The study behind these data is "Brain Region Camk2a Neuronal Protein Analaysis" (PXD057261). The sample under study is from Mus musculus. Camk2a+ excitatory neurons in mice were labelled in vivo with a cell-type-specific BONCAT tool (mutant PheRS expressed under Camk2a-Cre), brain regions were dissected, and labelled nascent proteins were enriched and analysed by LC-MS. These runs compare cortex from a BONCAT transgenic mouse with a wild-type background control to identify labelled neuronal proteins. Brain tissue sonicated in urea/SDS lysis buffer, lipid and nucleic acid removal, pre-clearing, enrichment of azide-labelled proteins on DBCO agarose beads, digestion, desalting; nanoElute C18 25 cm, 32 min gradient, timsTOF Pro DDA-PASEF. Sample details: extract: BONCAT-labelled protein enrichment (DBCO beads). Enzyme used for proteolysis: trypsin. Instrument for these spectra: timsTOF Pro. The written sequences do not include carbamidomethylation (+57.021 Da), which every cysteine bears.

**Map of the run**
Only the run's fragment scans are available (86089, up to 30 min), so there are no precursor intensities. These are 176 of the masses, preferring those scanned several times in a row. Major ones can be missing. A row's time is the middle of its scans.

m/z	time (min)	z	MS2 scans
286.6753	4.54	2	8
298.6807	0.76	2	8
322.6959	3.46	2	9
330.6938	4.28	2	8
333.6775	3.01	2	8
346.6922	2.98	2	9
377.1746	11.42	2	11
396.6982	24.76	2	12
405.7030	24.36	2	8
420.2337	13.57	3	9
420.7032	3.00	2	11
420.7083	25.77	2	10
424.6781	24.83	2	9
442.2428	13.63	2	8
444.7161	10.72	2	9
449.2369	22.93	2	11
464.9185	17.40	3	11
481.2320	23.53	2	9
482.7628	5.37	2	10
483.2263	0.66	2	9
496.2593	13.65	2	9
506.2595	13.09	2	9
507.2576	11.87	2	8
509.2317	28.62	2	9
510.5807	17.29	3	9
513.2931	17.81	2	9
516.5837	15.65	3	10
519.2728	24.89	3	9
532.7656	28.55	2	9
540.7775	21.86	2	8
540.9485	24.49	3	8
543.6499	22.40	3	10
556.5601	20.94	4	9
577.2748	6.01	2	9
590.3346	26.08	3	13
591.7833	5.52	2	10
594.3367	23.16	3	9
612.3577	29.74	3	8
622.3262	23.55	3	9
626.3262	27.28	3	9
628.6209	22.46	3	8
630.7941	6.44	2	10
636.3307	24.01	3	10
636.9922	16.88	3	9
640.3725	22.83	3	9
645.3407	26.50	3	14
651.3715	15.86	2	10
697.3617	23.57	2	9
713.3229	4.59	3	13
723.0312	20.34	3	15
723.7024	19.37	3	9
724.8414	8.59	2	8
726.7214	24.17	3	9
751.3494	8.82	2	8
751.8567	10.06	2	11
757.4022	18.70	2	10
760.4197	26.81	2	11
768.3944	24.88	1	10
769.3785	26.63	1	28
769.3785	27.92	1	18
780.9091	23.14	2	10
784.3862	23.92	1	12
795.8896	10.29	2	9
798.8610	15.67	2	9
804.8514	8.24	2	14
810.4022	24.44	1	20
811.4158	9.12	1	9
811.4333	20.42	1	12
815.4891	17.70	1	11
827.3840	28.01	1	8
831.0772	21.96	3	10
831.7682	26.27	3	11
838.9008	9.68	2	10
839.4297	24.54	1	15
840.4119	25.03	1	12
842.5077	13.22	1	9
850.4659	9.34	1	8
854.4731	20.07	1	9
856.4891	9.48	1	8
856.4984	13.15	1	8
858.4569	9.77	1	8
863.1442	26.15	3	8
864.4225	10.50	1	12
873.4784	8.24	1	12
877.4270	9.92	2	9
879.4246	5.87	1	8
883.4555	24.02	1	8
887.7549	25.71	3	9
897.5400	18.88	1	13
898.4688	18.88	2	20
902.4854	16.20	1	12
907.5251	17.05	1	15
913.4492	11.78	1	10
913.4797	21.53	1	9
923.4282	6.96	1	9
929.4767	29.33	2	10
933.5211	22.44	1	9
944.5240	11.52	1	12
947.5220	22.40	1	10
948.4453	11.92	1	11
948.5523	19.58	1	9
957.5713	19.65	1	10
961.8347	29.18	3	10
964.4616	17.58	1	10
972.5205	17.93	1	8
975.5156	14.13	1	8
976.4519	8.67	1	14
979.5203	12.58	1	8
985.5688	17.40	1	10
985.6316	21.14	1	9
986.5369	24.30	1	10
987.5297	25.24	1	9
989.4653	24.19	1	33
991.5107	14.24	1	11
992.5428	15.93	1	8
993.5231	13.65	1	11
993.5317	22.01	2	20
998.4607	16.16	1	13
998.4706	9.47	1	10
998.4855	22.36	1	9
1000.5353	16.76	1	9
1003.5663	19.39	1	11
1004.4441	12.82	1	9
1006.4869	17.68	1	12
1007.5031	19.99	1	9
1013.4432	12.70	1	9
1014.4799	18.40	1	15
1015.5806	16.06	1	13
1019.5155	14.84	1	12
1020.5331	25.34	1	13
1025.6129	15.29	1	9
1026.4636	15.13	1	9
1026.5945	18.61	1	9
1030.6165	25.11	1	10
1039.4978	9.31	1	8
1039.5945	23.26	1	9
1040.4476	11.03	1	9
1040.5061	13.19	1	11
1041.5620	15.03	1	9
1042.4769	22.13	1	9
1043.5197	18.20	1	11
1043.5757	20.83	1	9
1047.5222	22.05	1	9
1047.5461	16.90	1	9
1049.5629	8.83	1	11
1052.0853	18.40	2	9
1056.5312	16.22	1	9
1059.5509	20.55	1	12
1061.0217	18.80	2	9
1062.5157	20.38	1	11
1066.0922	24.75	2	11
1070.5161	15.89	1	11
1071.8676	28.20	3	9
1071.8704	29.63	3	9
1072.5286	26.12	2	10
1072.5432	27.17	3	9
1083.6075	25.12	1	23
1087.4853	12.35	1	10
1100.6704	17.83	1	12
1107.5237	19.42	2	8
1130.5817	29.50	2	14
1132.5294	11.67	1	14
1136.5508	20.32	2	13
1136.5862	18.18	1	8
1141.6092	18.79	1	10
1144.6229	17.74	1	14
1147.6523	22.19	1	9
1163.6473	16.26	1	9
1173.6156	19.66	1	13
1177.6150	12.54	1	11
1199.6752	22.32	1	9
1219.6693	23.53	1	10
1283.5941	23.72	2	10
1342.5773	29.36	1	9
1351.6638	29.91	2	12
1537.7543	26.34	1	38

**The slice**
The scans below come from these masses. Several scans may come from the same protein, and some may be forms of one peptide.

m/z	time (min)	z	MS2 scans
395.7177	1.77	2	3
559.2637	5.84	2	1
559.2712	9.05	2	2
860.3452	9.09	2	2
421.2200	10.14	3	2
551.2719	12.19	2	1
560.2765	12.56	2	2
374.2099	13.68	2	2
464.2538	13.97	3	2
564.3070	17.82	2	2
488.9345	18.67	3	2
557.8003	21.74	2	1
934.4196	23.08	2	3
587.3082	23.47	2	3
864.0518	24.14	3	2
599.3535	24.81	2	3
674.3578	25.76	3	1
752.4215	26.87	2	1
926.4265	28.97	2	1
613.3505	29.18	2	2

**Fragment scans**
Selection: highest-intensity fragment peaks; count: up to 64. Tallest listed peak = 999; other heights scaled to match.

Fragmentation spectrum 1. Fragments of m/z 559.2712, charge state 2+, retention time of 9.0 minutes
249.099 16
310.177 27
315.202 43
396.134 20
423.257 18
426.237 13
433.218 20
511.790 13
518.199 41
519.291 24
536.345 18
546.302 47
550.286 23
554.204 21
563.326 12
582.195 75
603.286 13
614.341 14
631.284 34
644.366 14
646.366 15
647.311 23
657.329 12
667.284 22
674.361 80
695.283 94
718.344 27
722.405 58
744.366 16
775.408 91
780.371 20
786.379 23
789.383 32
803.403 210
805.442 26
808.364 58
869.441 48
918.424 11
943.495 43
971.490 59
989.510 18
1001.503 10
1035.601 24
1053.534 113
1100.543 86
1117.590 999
Peak annotations:
| m/z | ion |
|---|---|
| 310.18 | y2 +YK |
| 423.26 | y3 +L |
| 536.35 | y4 +I |
| 722.41 | y6 +GE |
| 869.44 | y7 +M(ox) |
| 249.10 | b2 +(pyro)-EH |
| 396.13 | b3 +M(ox) |
| 582.20 | b5 +GE |
| 695.28 | b6 +I |
| 808.36 | b7 +L |
| 805.44 | y7-CH4SO |
| 518.20 | b5-CH4SO |
| 631.28 | b6-CH4SO |
| 744.37 | b7-CH4SO |
| 554.20 | a5 |
| 667.28 | a6 |
| 780.37 | a7 |
Likeliest peptide: (pyro)-EHM(ox)GEILYK
Certainty: 0.65
Alternatives: nothing close

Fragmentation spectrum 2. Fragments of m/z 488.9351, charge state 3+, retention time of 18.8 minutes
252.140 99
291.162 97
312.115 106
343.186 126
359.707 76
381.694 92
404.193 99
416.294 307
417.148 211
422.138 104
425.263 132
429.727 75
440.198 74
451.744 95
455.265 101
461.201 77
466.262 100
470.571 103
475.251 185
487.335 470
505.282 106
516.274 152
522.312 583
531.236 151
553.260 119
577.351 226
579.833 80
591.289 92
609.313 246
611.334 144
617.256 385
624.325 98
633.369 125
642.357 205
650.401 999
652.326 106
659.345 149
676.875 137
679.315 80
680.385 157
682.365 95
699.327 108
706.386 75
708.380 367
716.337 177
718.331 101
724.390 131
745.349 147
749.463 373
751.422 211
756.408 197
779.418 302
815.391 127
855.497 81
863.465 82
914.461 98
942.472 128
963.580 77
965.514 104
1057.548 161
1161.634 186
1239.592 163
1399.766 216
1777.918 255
Peak annotations:
| m/z | ion |
|---|---|
| 416.29 | y3 +LKR |
| 487.34 | y4 +A |
| 650.40 | y5 +Y |
| 749.46 | y6 +V |
| 682.37 | y12++ |
| 617.26 | b6 |
| 716.34 | b7 +V |
| 815.39 | b8 +V |
| 633.37 | y5-NH3 |
| 624.33 | y11-NH3++ |
| 553.26 | b6-CH4SO |
| 652.33 | b7-CH4SO |
| 914.46 | b9-CH4SO |
Likeliest peptide: TVTAM(ox)D(-h2o)VVYALKR
Certainty: 0.40
Alternatives: TVT(-h2o)AM(ox)DVVYALKR, probability 0.35; T(-h2o)VTAM(ox)DVVYALKR, probability 0.10

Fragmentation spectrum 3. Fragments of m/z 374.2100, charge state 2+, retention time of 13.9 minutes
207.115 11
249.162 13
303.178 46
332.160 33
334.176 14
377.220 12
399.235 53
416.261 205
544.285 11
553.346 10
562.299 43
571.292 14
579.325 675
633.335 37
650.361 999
Peak annotations:
| m/z | ion |
|---|---|
| 303.18 | y3 +GAR |
| 416.26 | y4 +L |
| 579.33 | y5 +Y |
| 650.36 | y6 +A |
| 332.16 | b3 +PAY |
| 399.24 | y4-NH3 |
| 562.30 | y5-NH3 |
| 633.34 | y6-NH3 |
| 334.18 | YLG internal |
Likeliest peptide: PAYLGAR
Certainty: 0.99
Alternatives: nothing close

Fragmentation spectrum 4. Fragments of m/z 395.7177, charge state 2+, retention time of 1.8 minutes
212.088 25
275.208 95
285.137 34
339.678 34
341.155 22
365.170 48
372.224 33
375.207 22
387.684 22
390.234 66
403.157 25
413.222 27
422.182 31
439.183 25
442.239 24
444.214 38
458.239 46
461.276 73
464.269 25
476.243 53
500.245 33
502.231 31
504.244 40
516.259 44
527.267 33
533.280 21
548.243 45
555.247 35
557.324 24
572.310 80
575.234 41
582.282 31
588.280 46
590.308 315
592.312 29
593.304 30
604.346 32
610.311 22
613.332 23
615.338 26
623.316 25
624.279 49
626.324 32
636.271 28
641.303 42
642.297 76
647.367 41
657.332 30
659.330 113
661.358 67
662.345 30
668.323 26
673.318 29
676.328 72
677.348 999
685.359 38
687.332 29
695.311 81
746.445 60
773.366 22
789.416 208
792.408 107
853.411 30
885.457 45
Peak annotations:
| m/z | ion |
|---|---|
| 275.21 | y2 +KK |
| 390.23 | y3 +D |
| 461.28 | y4 +A |
| 590.31 | y5 +E |
| 677.35 | y6 +S |
| 372.22 | y3-H2O |
| 572.31 | y5-H2O |
| 659.33 | y6-H2O |
| 626.32 | b6-H2O |
Likeliest peptide: LSEADKK
Certainty: 0.98
Alternatives: nothing close

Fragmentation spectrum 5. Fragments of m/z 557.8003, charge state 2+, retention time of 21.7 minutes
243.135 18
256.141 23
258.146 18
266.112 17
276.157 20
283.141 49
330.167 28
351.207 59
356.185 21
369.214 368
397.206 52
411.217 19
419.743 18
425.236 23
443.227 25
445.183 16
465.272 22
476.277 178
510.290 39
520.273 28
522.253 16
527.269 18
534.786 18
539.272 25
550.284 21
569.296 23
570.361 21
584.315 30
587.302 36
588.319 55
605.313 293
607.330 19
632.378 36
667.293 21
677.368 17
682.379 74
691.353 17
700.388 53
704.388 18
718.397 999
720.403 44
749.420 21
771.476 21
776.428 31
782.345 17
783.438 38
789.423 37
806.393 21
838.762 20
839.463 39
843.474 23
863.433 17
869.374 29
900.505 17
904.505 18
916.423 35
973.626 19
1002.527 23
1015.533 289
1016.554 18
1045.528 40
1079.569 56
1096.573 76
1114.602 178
Peak annotations:
| m/z | ion |
|---|---|
| 276.16 | y2 +EK |
| 476.28 | y4 +SL |
| 605.31 | y5 +E |
| 718.40 | y6 +L |
| 900.51 | y8 +S(-h2o)L |
| 1015.53 | y9 +D |
| 397.21 | b4 |
| 510.29 | b5 +L |
| 839.46 | b8 +ESL |
| 258.15 | y2-H2O |
| 587.30 | y5-H2O |
| 700.39 | y6-H2O |
| 266.11 | b3-H2O |
| 369.21 | a4 |
| 1114.60 | precursor |
| 243.14 | LE internal |
| 330.17 | LES internal |
Likeliest peptide: VDS(-h2o)LLESLEK
Certainty: 0.50
Alternatives: VD(-h2o)SLLESLEK, probability 0.35

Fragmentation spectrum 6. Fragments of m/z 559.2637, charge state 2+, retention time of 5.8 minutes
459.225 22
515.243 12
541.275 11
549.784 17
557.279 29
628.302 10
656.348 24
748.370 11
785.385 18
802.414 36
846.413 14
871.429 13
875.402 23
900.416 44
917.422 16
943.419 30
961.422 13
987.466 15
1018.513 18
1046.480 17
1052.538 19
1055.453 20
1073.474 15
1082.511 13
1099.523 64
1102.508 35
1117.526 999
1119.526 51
Peak annotations:
| m/z | ion |
|---|---|
| 802.41 | y6 |
| 459.23 | y7++ +D |
| 1046.48 | y8 +E |
| 943.42 | b8 |
| 557.28 | y4-NH3 |
| 656.35 | y5-NH3 |
| 785.39 | y6-NH3 |
| 900.42 | y7-NH3 |
| 515.24 | y8-NH3++ |
| 1117.53 | precursor |
Likeliest peptide: AEDEVQRDR
Certainty: 0.90
Alternatives: nothing close

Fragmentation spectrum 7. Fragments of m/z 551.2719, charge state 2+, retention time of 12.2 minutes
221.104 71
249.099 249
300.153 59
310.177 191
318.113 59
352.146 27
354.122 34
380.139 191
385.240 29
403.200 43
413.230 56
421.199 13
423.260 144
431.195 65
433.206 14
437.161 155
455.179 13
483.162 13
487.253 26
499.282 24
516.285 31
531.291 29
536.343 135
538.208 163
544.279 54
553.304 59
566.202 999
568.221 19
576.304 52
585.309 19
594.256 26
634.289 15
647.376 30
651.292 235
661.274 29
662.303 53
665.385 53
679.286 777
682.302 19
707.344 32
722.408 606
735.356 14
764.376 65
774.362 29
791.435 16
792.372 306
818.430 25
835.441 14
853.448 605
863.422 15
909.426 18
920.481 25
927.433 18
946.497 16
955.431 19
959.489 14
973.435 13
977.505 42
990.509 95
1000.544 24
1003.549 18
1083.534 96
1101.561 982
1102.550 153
Peak annotations:
| m/z | ion |
|---|---|
| 310.18 | y2 +YK |
| 423.26 | y3 +L |
| 536.34 | y4 +I |
| 665.39 | y5 +E |
| 722.41 | y6 +G |
| 853.45 | y7 +M |
| 990.51 | y8 +H |
| 249.10 | b2 +(pyro)-EH |
| 380.14 | b3 +M |
| 437.16 | b4 +G |
| 566.20 | b5 +E |
| 679.29 | b6 +I |
| 792.37 | b7 +L |
| 955.43 | b8 +Y |
| 647.38 | y5-H2O |
| 835.44 | y7-H2O |
| 661.27 | b6-H2O |
| 774.36 | b7-H2O |
| 221.10 | a2 |
| 352.15 | a3 |
| 538.21 | a5 |
| 651.29 | a6 |
| 764.38 | a7 |
| 927.43 | a8 |
| 300.15 | GEI internal |
| 318.11 | MGE internal |
| 431.20 | MGEI internal |
Likeliest peptide: (pyro)-EHMGEILYK
Certainty: 0.90
Alternatives: nothing close

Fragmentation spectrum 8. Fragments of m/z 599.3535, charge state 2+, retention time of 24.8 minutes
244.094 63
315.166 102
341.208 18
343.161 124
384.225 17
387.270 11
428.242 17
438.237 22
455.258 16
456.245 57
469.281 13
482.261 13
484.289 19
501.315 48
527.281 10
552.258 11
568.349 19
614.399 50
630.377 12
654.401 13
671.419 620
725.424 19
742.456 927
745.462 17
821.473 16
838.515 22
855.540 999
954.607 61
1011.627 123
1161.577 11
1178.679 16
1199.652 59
Peak annotations:
| m/z | ion |
|---|---|
| 387.27 | y3 +VLR |
| 501.32 | y4 +N |
| 614.40 | y5 +L |
| 671.42 | y6 +G |
| 742.46 | y7 +A |
| 855.54 | y8 +I |
| 954.61 | y9 +V |
| 1011.63 | y10 +G |
| 244.09 | b3 +DAG |
| 343.16 | b4 +V |
| 456.25 | b5 +I |
| 527.28 | b6 +A |
| 484.29 | y4-NH3 |
| 725.42 | y7-NH3 |
| 838.52 | y8-NH3 |
| 438.24 | b5-H2O |
| 315.17 | a4 |
| 384.23 | GLNV internal |
Likeliest peptide: DAGVIAGLNVLR
Certainty: 0.99
Alternatives: nothing close

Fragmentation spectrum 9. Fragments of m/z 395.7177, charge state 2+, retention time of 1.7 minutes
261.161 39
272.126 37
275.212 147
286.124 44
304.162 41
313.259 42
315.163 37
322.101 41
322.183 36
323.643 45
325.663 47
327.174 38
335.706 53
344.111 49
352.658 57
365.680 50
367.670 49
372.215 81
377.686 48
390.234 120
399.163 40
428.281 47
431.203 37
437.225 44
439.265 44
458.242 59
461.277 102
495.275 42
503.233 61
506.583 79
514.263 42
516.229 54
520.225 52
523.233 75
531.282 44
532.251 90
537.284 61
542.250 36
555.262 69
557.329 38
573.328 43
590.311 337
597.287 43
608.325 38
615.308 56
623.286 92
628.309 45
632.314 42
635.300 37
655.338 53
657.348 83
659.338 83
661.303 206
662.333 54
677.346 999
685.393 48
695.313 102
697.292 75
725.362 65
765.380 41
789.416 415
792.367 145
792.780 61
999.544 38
Same precursor as scan 4 and at about the same time. Shared peaks include scan 4's y2, y3, y4, y5 and y6.
Peak annotations:
| m/z | ion |
|---|---|
| 275.21 | y2 +KK |
| 390.23 | y3 +D |
| 461.28 | y4 +A |
| 590.31 | y5 +E |
| 677.35 | y6 +S |
| 516.23 | b5 |
| 659.34 | y6-H2O |
Likeliest peptide: LSEADKK
Certainty: 0.98
Alternatives: nothing close

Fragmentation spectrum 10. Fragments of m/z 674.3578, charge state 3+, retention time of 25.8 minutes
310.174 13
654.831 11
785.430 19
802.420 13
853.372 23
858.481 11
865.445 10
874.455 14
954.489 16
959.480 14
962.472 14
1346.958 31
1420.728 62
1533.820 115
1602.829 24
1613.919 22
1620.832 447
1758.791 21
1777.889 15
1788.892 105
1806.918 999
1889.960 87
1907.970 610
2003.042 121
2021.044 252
Peak annotations:
| m/z | ion |
|---|---|
| 310.17 | y2 +YK |
| 1420.73 | y11 |
| 1533.82 | y12 +I |
| 1620.83 | y13 +S |
| 1806.92 | y14 +W |
| 1907.97 | y15 +T |
| 954.49 | y15++ |
| 1602.83 | y13-H2O |
| 802.42 | y13-NH3++ |
| 1788.89 | y14-H2O |
| 1889.96 | y15-H2O |
| 2021.04 | precursor |
Likeliest peptide: ITWSIIREH(ox)M(ox)GEILYK
Certainty: 0.35
Alternatives: nothing close

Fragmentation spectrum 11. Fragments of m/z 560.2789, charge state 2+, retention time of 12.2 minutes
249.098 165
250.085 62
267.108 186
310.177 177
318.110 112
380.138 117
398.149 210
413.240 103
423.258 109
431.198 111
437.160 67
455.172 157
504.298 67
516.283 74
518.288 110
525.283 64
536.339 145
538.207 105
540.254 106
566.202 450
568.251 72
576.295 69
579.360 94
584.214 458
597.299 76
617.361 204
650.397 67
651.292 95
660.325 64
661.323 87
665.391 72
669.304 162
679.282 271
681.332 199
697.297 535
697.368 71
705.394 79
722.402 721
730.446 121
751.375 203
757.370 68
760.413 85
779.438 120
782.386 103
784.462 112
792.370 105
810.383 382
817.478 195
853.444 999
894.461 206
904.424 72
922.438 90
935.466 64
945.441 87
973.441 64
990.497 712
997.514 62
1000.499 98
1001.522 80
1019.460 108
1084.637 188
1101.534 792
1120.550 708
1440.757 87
Compared with scan 7, the neutral mass is about 18.01 Da heavier. The peaks in common include scan 7's y2, y3, y4, y5, y6, y7 and y8. Moved by the same mass: scan 7's b2 to 267.11, b3 to 398.15, b4 to 455.17, b5 to 584.21, b6 to 697.30.
Peak annotations:
| m/z | ion |
|---|---|
| 310.18 | y2 +YK |
| 423.26 | y3 +L |
| 536.34 | y4 +I |
| 665.39 | y5 +E |
| 722.40 | y6 +G |
| 853.44 | y7 +M |
| 990.50 | y8 +H |
| 267.11 | b2 +EH |
| 398.15 | b3 +M |
| 455.17 | b4 +G |
| 584.21 | b5 +E |
| 697.30 | b6 +I |
| 810.38 | b7 +L |
| 973.44 | b8 +Y |
| 705.39 | y6-NH3 |
| 249.10 | b2-H2O |
| 380.14 | b3-H2O |
| 437.16 | b4-H2O |
| 566.20 | b5-H2O |
| 679.28 | b6-H2O |
| 792.37 | b7-H2O |
| 669.30 | a6 |
| 782.39 | a7 |
| 318.11 | MGE internal |
| 413.24 | GEIL internal |
| 431.20 | MGEI internal |
Likeliest peptide: EHMGEILYK
Certainty: 0.99
Alternatives: nothing close

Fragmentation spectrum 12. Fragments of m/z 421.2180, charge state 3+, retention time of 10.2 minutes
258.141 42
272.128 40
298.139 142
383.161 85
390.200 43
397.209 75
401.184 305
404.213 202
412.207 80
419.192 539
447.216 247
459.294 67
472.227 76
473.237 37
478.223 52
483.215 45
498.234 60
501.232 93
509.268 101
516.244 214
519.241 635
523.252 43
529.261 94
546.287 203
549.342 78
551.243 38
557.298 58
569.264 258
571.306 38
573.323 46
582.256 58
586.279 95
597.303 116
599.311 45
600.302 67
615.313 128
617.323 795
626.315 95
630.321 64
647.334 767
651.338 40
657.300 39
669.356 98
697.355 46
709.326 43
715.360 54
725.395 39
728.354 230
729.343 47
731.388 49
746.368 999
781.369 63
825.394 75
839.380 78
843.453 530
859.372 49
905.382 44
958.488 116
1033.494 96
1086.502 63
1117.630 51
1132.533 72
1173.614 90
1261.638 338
Peak annotations:
| m/z | ion |
|---|---|
| 404.21 | y4 |
| 519.24 | y5 +D |
| 647.33 | y6 +K |
| 843.45 | y8 +PV |
| 958.49 | y9 +D |
| 419.19 | b3 +(fo)-FKD |
| 516.24 | b4 +P |
| 615.31 | b5 +V |
| 501.23 | y5-H2O |
| 401.18 | b3-H2O |
| 498.23 | b4-H2O |
| 597.30 | b5-H2O |
| 725.40 | b6-H2O |
| 1261.64 | precursor |
| 626.32 | PVKDGE internal |
Likeliest peptide: (fo)-FKDPVKDGEAK
Certainty: 0.85
Alternatives: nothing close

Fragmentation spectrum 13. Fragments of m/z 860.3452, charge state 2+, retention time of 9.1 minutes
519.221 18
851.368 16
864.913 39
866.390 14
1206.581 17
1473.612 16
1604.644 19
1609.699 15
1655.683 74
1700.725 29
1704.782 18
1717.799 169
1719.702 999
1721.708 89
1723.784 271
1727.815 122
Peak annotations:
| m/z | ion |
|---|---|
| 1473.61 | y13 |
| 1604.64 | y14 +M |
Likeliest peptide: DMGYHVSM(ox)M(ox)ADSTSR
Certainty: 0.55
Alternatives: nothing close

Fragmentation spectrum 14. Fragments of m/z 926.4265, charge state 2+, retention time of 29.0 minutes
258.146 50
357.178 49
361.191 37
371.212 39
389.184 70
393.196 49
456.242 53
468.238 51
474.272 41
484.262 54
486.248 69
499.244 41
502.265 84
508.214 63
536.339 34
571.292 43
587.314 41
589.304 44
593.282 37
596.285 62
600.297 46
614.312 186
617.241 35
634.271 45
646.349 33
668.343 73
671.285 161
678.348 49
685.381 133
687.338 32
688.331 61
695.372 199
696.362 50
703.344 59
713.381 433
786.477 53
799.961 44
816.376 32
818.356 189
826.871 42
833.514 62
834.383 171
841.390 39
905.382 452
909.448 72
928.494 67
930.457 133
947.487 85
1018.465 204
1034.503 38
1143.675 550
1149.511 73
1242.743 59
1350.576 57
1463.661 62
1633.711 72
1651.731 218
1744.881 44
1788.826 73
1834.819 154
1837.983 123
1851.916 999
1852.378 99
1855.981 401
Peak annotations:
| m/z | ion |
|---|---|
| 393.20 | y3 +M(ox)AR |
| 508.21 | y4 +D |
| 671.29 | y5 +Y |
| 818.36 | y6 +F |
| 905.38 | y7 +S |
| 1018.47 | y8 +I |
| 1149.51 | y9 +M |
| 1350.58 | y11 +SN |
| 1463.66 | y12 +L |
| 1651.73 | y14 +GM |
| 258.15 | b3 +TVG |
| 389.18 | b4 +M |
| 502.27 | b5 +L |
| 589.30 | b6 +S |
| 703.34 | b7 +N |
| 834.38 | b8 +M |
| 947.49 | b9 +I |
| 1034.50 | b10 +S |
| 841.39 | y7-CH4SO |
| 1633.71 | y14-H2O |
| 484.26 | b5-H2O |
| 571.29 | b6-H2O |
| 816.38 | b8-H2O |
| 930.46 | b9-NH3 |
| 361.19 | a4 |
| 474.27 | a5 |
Likeliest peptide: TVGMLSNMISFYDM(ox)AR
Certainty: 0.99
Alternatives: nothing close

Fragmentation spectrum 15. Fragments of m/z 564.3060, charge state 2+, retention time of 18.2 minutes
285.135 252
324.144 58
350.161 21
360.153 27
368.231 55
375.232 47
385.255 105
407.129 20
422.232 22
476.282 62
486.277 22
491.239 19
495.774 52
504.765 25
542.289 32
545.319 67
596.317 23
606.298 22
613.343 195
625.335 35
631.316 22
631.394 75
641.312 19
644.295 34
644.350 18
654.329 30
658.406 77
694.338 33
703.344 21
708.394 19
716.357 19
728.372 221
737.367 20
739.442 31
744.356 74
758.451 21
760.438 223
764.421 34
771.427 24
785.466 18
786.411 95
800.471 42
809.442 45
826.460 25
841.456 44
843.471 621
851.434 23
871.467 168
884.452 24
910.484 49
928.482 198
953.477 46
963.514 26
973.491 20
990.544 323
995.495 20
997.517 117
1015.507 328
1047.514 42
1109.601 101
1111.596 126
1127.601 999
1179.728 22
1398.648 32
Peak annotations:
| m/z | ion |
|---|---|
| 385.26 | y3 +PLR |
| 631.39 | y5 +FV |
| 760.44 | y6 +E |
| 843.47 | y7 +T(-h2o) |
| 422.23 | y7++ |
| 990.54 | y8 +F |
| 495.77 | y8++ |
| 285.14 | b2 +HF |
| 953.48 | b8 |
| 368.23 | y3-NH3 |
| 826.46 | y7-NH3 |
| 350.16 | b3-H2O |
| 1127.60 | precursor |
| 360.15 | FT(-h2o)E internal |
Likeliest peptide: HFT(-h2o)EFVPLR
Certainty: 0.90
Alternatives: nothing close

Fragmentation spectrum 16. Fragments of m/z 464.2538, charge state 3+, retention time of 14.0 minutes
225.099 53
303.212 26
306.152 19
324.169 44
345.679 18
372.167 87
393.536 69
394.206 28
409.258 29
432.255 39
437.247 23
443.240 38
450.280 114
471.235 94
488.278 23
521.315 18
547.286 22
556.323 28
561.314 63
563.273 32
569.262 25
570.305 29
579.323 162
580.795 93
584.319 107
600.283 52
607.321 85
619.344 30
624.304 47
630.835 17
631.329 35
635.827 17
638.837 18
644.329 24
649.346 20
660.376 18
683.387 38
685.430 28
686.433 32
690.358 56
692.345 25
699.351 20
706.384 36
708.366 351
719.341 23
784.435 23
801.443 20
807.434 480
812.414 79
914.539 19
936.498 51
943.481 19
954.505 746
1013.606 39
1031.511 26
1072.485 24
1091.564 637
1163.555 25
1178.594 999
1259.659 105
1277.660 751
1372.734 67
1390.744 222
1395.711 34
Peak annotations:
| m/z | ion |
|---|---|
| 303.21 | y2 +KR |
| 450.28 | y3 +F |
| 579.32 | y4 +E |
| 708.37 | y5 +E |
| 807.43 | y6 +V |
| 954.51 | y7 +F |
| 1091.56 | y8 +H |
| 1178.59 | y9 +S |
| 393.54 | y9+++ |
| 1277.66 | y10 +V |
| 437.25 | b4 |
| 584.32 | b5 +F |
| 683.39 | b6 +V |
| 471.24 | b8++ +EE |
| 561.31 | y4-H2O |
| 690.36 | y5-H2O |
| 345.68 | y5-H2O++ |
| 936.50 | y7-H2O |
| 580.80 | y9-H2O++ |
| 1259.66 | y10-H2O |
| 409.26 | a4 |
| 556.32 | a5 |
| 1390.74 | precursor |
| 225.10 | SH internal |
| 372.17 | SHF internal |
Likeliest peptide: LVSHFVEEFKR
Certainty: 0.99
Alternatives: nothing close

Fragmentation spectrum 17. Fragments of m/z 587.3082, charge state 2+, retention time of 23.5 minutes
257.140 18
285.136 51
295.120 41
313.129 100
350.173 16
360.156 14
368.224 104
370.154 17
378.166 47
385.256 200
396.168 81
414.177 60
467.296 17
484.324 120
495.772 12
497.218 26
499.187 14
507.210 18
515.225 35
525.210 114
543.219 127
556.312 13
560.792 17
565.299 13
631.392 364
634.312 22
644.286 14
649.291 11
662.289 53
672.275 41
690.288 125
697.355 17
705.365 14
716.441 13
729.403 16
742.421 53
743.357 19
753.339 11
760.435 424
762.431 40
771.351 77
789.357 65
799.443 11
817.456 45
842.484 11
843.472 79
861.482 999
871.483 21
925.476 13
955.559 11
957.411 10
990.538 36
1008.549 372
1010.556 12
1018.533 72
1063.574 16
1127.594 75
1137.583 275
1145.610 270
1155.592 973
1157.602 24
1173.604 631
Against scan 15, this peptide measures about 46.00 Da heavier. Recurring here: that scan's y3, y5 and y6.
Peak annotations:
| m/z | ion |
|---|---|
| 385.26 | y3 +PLR |
| 484.32 | y4 +V |
| 631.39 | y5 +F |
| 760.44 | y6 +E |
| 861.48 | y7 +T |
| 1008.55 | y8 +F |
| 313.13 | b2 +(fo)-HF |
| 414.18 | b3 +T |
| 543.22 | b4 +E |
| 690.29 | b5 +F |
| 789.36 | b6 +V |
| 467.30 | y4-NH3 |
| 742.42 | y6-H2O |
| 843.47 | y7-H2O |
| 990.54 | y8-H2O |
| 495.77 | y8-H2O++ |
| 295.12 | b2-H2O |
| 396.17 | b3-H2O |
| 525.21 | b4-H2O |
| 672.28 | b5-H2O |
| 771.35 | b6-H2O |
| 285.14 | a2 |
| 515.23 | a4 |
| 662.29 | a5 |
| 1173.60 | precursor |
| 360.16 | FTE-H2O internal |
| 378.17 | FTE internal |
Likeliest peptide: (fo)-HFTEFVPLR
Certainty: 0.90
Alternatives: nothing close

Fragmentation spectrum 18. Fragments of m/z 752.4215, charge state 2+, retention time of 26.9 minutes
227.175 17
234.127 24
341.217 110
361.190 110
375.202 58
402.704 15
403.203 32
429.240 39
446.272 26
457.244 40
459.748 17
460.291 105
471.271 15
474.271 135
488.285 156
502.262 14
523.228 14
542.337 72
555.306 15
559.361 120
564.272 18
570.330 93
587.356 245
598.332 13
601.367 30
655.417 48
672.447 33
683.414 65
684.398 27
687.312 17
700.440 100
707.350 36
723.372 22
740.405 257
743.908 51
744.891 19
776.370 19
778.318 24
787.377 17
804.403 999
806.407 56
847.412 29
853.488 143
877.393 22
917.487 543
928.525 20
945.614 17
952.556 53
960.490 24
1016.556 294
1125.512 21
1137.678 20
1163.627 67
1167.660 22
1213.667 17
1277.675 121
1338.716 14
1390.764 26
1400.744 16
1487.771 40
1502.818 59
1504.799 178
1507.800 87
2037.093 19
Peak annotations:
| m/z | ion |
|---|---|
| 446.27 | y4 |
| 707.35 | y6 +NM(ox) |
| 804.40 | y7 +P |
| 402.70 | y7++ |
| 917.49 | y8 +L |
| 1016.56 | y9 +V |
| 1163.63 | y10 +F |
| 1277.68 | y11 +N |
| 1390.76 | y12 +L |
| 227.18 | b2 +LL |
| 341.22 | b3 +N |
| 488.29 | b4 +F |
| 587.36 | b5 +V |
| 700.44 | b6 +L |
| 429.24 | y4-NH3 |
| 740.41 | y7-CH4SO |
| 787.38 | y7-NH3 |
| 853.49 | y8-CH4SO |
| 952.56 | y9-CH4SO |
| 1213.67 | y11-CH4SO |
| 570.33 | b5-NH3 |
| 683.41 | b6-NH3 |
| 460.29 | a4 |
| 559.36 | a5 |
| 672.45 | a6 |
| 743.91 | precursor-NH3++ |
| 361.19 | NFV internal |
| 375.20 | LNF internal |
| 474.27 | LNFV internal |
Likeliest peptide: LLNFVLPNM(ox)TLGR
Certainty: 0.99
Alternatives: nothing close

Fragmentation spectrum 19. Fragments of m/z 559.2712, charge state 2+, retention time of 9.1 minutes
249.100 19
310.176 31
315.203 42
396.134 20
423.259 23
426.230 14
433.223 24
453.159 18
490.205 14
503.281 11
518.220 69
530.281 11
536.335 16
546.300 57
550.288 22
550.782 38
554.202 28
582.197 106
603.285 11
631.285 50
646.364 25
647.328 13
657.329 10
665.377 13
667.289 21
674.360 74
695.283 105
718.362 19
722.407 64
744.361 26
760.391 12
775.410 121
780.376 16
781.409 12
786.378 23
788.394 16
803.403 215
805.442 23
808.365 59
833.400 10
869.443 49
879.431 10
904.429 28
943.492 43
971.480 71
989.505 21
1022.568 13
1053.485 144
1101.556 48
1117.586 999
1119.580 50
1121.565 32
Relative to scan 7, this peptide measures about 16.00 Da heavier. The peaks in common include that scan's b2, y2, y3 and y6. Moved by the same mass: that scan's b3 to 396.13, b4 to 453.16, b5 to 582.20, b6 to 695.28, b7 to 808.37.
Peak annotations:
| m/z | ion |
|---|---|
| 310.18 | y2 +YK |
| 423.26 | y3 +L |
| 722.41 | y6 +GEI |
| 869.44 | y7 +M(ox) |
| 249.10 | b2 +(pyro)-EH |
| 396.13 | b3 +M(ox) |
| 453.16 | b4 +G |
| 582.20 | b5 +E |
| 695.28 | b6 +I |
| 808.37 | b7 +L |
| 805.44 | y7-CH4SO |
| 631.29 | b6-CH4SO |
| 554.20 | a5 |
| 667.29 | a6 |
Likeliest peptide: (pyro)-EHM(ox)GEILYK
Certainty: 0.70
Alternatives: nothing close

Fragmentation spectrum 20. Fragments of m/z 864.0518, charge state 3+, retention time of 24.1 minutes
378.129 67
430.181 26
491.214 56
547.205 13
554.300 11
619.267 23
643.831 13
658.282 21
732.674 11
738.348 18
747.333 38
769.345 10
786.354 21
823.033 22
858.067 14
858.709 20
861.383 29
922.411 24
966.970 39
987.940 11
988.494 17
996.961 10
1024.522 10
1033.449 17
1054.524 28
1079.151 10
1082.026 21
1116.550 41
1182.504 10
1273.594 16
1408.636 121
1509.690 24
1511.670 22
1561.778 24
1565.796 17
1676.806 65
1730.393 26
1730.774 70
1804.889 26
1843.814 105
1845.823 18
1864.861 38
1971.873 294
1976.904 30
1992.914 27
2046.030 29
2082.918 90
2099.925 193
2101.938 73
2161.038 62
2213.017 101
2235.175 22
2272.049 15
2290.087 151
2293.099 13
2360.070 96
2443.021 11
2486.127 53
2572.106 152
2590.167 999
Peak annotations:
| m/z | ion |
|---|---|
| 554.30 | y4 |
| 1408.64 | y10 |
| 1509.69 | y11 +T |
| 1843.81 | y14 +NGY |
| 922.41 | y14++ |
| 1971.87 | y15 +Q |
| 2099.93 | y16 +Q |
| 2213.02 | y17 +L |
| 738.35 | y17+++ |
| 2360.07 | y18 +F |
| 378.13 | b3 +DDF |
| 491.21 | b4 +L |
| 619.27 | b5 +Q |
| 747.33 | b6 +Q |
| 861.38 | b7 +N |
| 1182.50 | b10 +GYT |
| 2082.92 | y16-NH3 |
Likeliest peptide: DDFLQQNGYTP(ox)YDRFCPFYK
Certainty: 0.35
Alternatives: nothing close

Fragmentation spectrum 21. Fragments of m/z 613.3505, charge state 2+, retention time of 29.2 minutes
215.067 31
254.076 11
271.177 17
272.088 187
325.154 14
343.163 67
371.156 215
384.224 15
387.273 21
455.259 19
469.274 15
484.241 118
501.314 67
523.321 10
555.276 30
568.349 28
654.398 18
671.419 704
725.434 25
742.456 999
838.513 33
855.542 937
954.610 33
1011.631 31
Relative to scan 8, the neutral mass is about 27.99 Da heavier. Shared peaks include scan 8's y3, y4, y6, y7, y8, y9 and y10. Moved by the same mass: that scan's b3 to 272.09, b4 to 371.16, b5 to 484.24, b6 to 555.28.
Peak annotations:
| m/z | ion |
|---|---|
| 387.27 | y3 +VLR |
| 501.31 | y4 +N |
| 671.42 | y6 +GL |
| 742.46 | y7 +A |
| 855.54 | y8 +I |
| 954.61 | y9 +V |
| 1011.63 | y10 +G |
| 215.07 | b2 +(fo)-DA |
| 272.09 | b3 +G |
| 371.16 | b4 +V |
| 484.24 | b5 +I |
| 555.28 | b6 +A |
| 271.18 | y2-NH3 |
| 654.40 | y6-NH3 |
| 725.43 | y7-NH3 |
| 838.51 | y8-NH3 |
| 254.08 | b3-H2O |
| 343.16 | a4 |
| 384.22 | GLNV internal |
Likeliest peptide: (fo)-DAGVIAGLNVLR
Certainty: 0.85
Alternatives: nothing close

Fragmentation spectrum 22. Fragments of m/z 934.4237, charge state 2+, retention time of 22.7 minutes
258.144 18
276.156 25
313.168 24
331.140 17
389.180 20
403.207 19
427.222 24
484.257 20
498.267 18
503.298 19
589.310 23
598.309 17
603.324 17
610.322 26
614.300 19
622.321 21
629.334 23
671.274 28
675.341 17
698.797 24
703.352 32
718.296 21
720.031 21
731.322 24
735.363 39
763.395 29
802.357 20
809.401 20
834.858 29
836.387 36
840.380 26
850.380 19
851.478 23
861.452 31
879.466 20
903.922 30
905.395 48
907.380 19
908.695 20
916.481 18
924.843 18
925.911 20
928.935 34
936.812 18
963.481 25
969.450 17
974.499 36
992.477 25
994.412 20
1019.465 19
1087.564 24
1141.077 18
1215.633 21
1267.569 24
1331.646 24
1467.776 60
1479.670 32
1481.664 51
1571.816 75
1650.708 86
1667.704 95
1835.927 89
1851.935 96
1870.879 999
Compared with scan 14, the neutral mass is about 15.99 Da heavier. The peaks in common include that scan's b3, b4, b6, b7, y5 and y7. Moved by the same mass: scan 14's b8 to 850.38, b9 to 963.48, y12 to 1479.67, y14 to 1667.70.
Peak annotations:
| m/z | ion |
|---|---|
| 671.27 | y5 |
| 905.40 | y7 +SF |
| 1479.67 | y12 |
| 1667.70 | y14 +GM |
| 258.14 | b3 +TVG |
| 389.18 | b4 +M |
| 589.31 | b6 +LS |
| 703.35 | b7 +N |
| 850.38 | b8 +M(ox) |
| 963.48 | b9 +I |
| 731.32 | y12-H2O++ |
| 1650.71 | y14-NH3 |
| 484.26 | b5-H2O |
| 925.91 | precursor-NH3++ |
Likeliest peptide: TVGMLSNM(ox)ISFYDM(ox)AR
Certainty: 0.99
Alternatives: nothing close

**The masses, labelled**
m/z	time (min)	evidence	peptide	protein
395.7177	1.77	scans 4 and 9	LSEADKK	Hspa1a (or a close relative)
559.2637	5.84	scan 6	AEDEVQRDR	Hspa1a (or a close relative)
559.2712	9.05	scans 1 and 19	(pyro)-EHM(ox)GEILYK (uncertain)	Atp6v1a, if the peptide is right
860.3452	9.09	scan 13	DMGYHVSM(ox)M(ox)ADSTSR (uncertain)	Atp6v1a, if the peptide is right
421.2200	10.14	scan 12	(fo)-FKDPVKDGEAK	Atp6v1a
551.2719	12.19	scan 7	(pyro)-EHMGEILYK	Atp6v1a
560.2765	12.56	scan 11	EHMGEILYK	Atp6v1a
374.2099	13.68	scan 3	PAYLGAR	Atp6v1a
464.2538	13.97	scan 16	LVSHFVEEFKR	Hspa1a (or a close relative)
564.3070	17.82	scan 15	HFT(-h2o)EFVPLR	Atp6v1a
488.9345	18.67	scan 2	TVTAM(ox)D(-h2o)VVYALKR (site uncertain)	H4c1
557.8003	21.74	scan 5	VDS(-h2o)LLESLEK (site uncertain)	Hnrnpc
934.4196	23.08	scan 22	TVGMLSNM(ox)ISFYDM(ox)AR	Atp6v1a
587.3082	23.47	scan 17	(fo)-HFTEFVPLR	Atp6v1a
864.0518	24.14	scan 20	DDFLQQNGYTP(ox)YDRFCPFYK (only a guess)	Atp6v1a, if the peptide is right
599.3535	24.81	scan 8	DAGVIAGLNVLR	Hspa1a (or a close relative)
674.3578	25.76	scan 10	ITWSIIREH(ox)M(ox)GEILYK (only a guess)	Atp6v1a, if the peptide is right
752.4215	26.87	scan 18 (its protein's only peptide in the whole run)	LLNFVLPNM(ox)TLGR	Mgll (rests on one peptide)
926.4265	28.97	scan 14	TVGMLSNMISFYDM(ox)AR	Atp6v1a
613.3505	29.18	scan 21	(fo)-DAGVIAGLNVLR	Hspa1a (or a close relative)

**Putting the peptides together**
- Scans 3, 7, 11, 12, 14, 15, 17 and 22: 5 peptides of V-type proton ATPase catalytic subunit A (Atp6v1a, P50516). These scans cover residues 375-381, 468-476, 537-552, 572-580 and 586-596 of its 617 residues. Scans 1, 10, 13, 19 and 20 may belong here too.
- Scans 4, 6, 8, 9, 16 and 21: 4 peptides of Heat shock 70 kDa protein 1A (Hspa1a, Q61696). These scans cover residues 160-171, 237-247, 527-535 and 562-568 of its 641 residues. Each could also come from a close relative.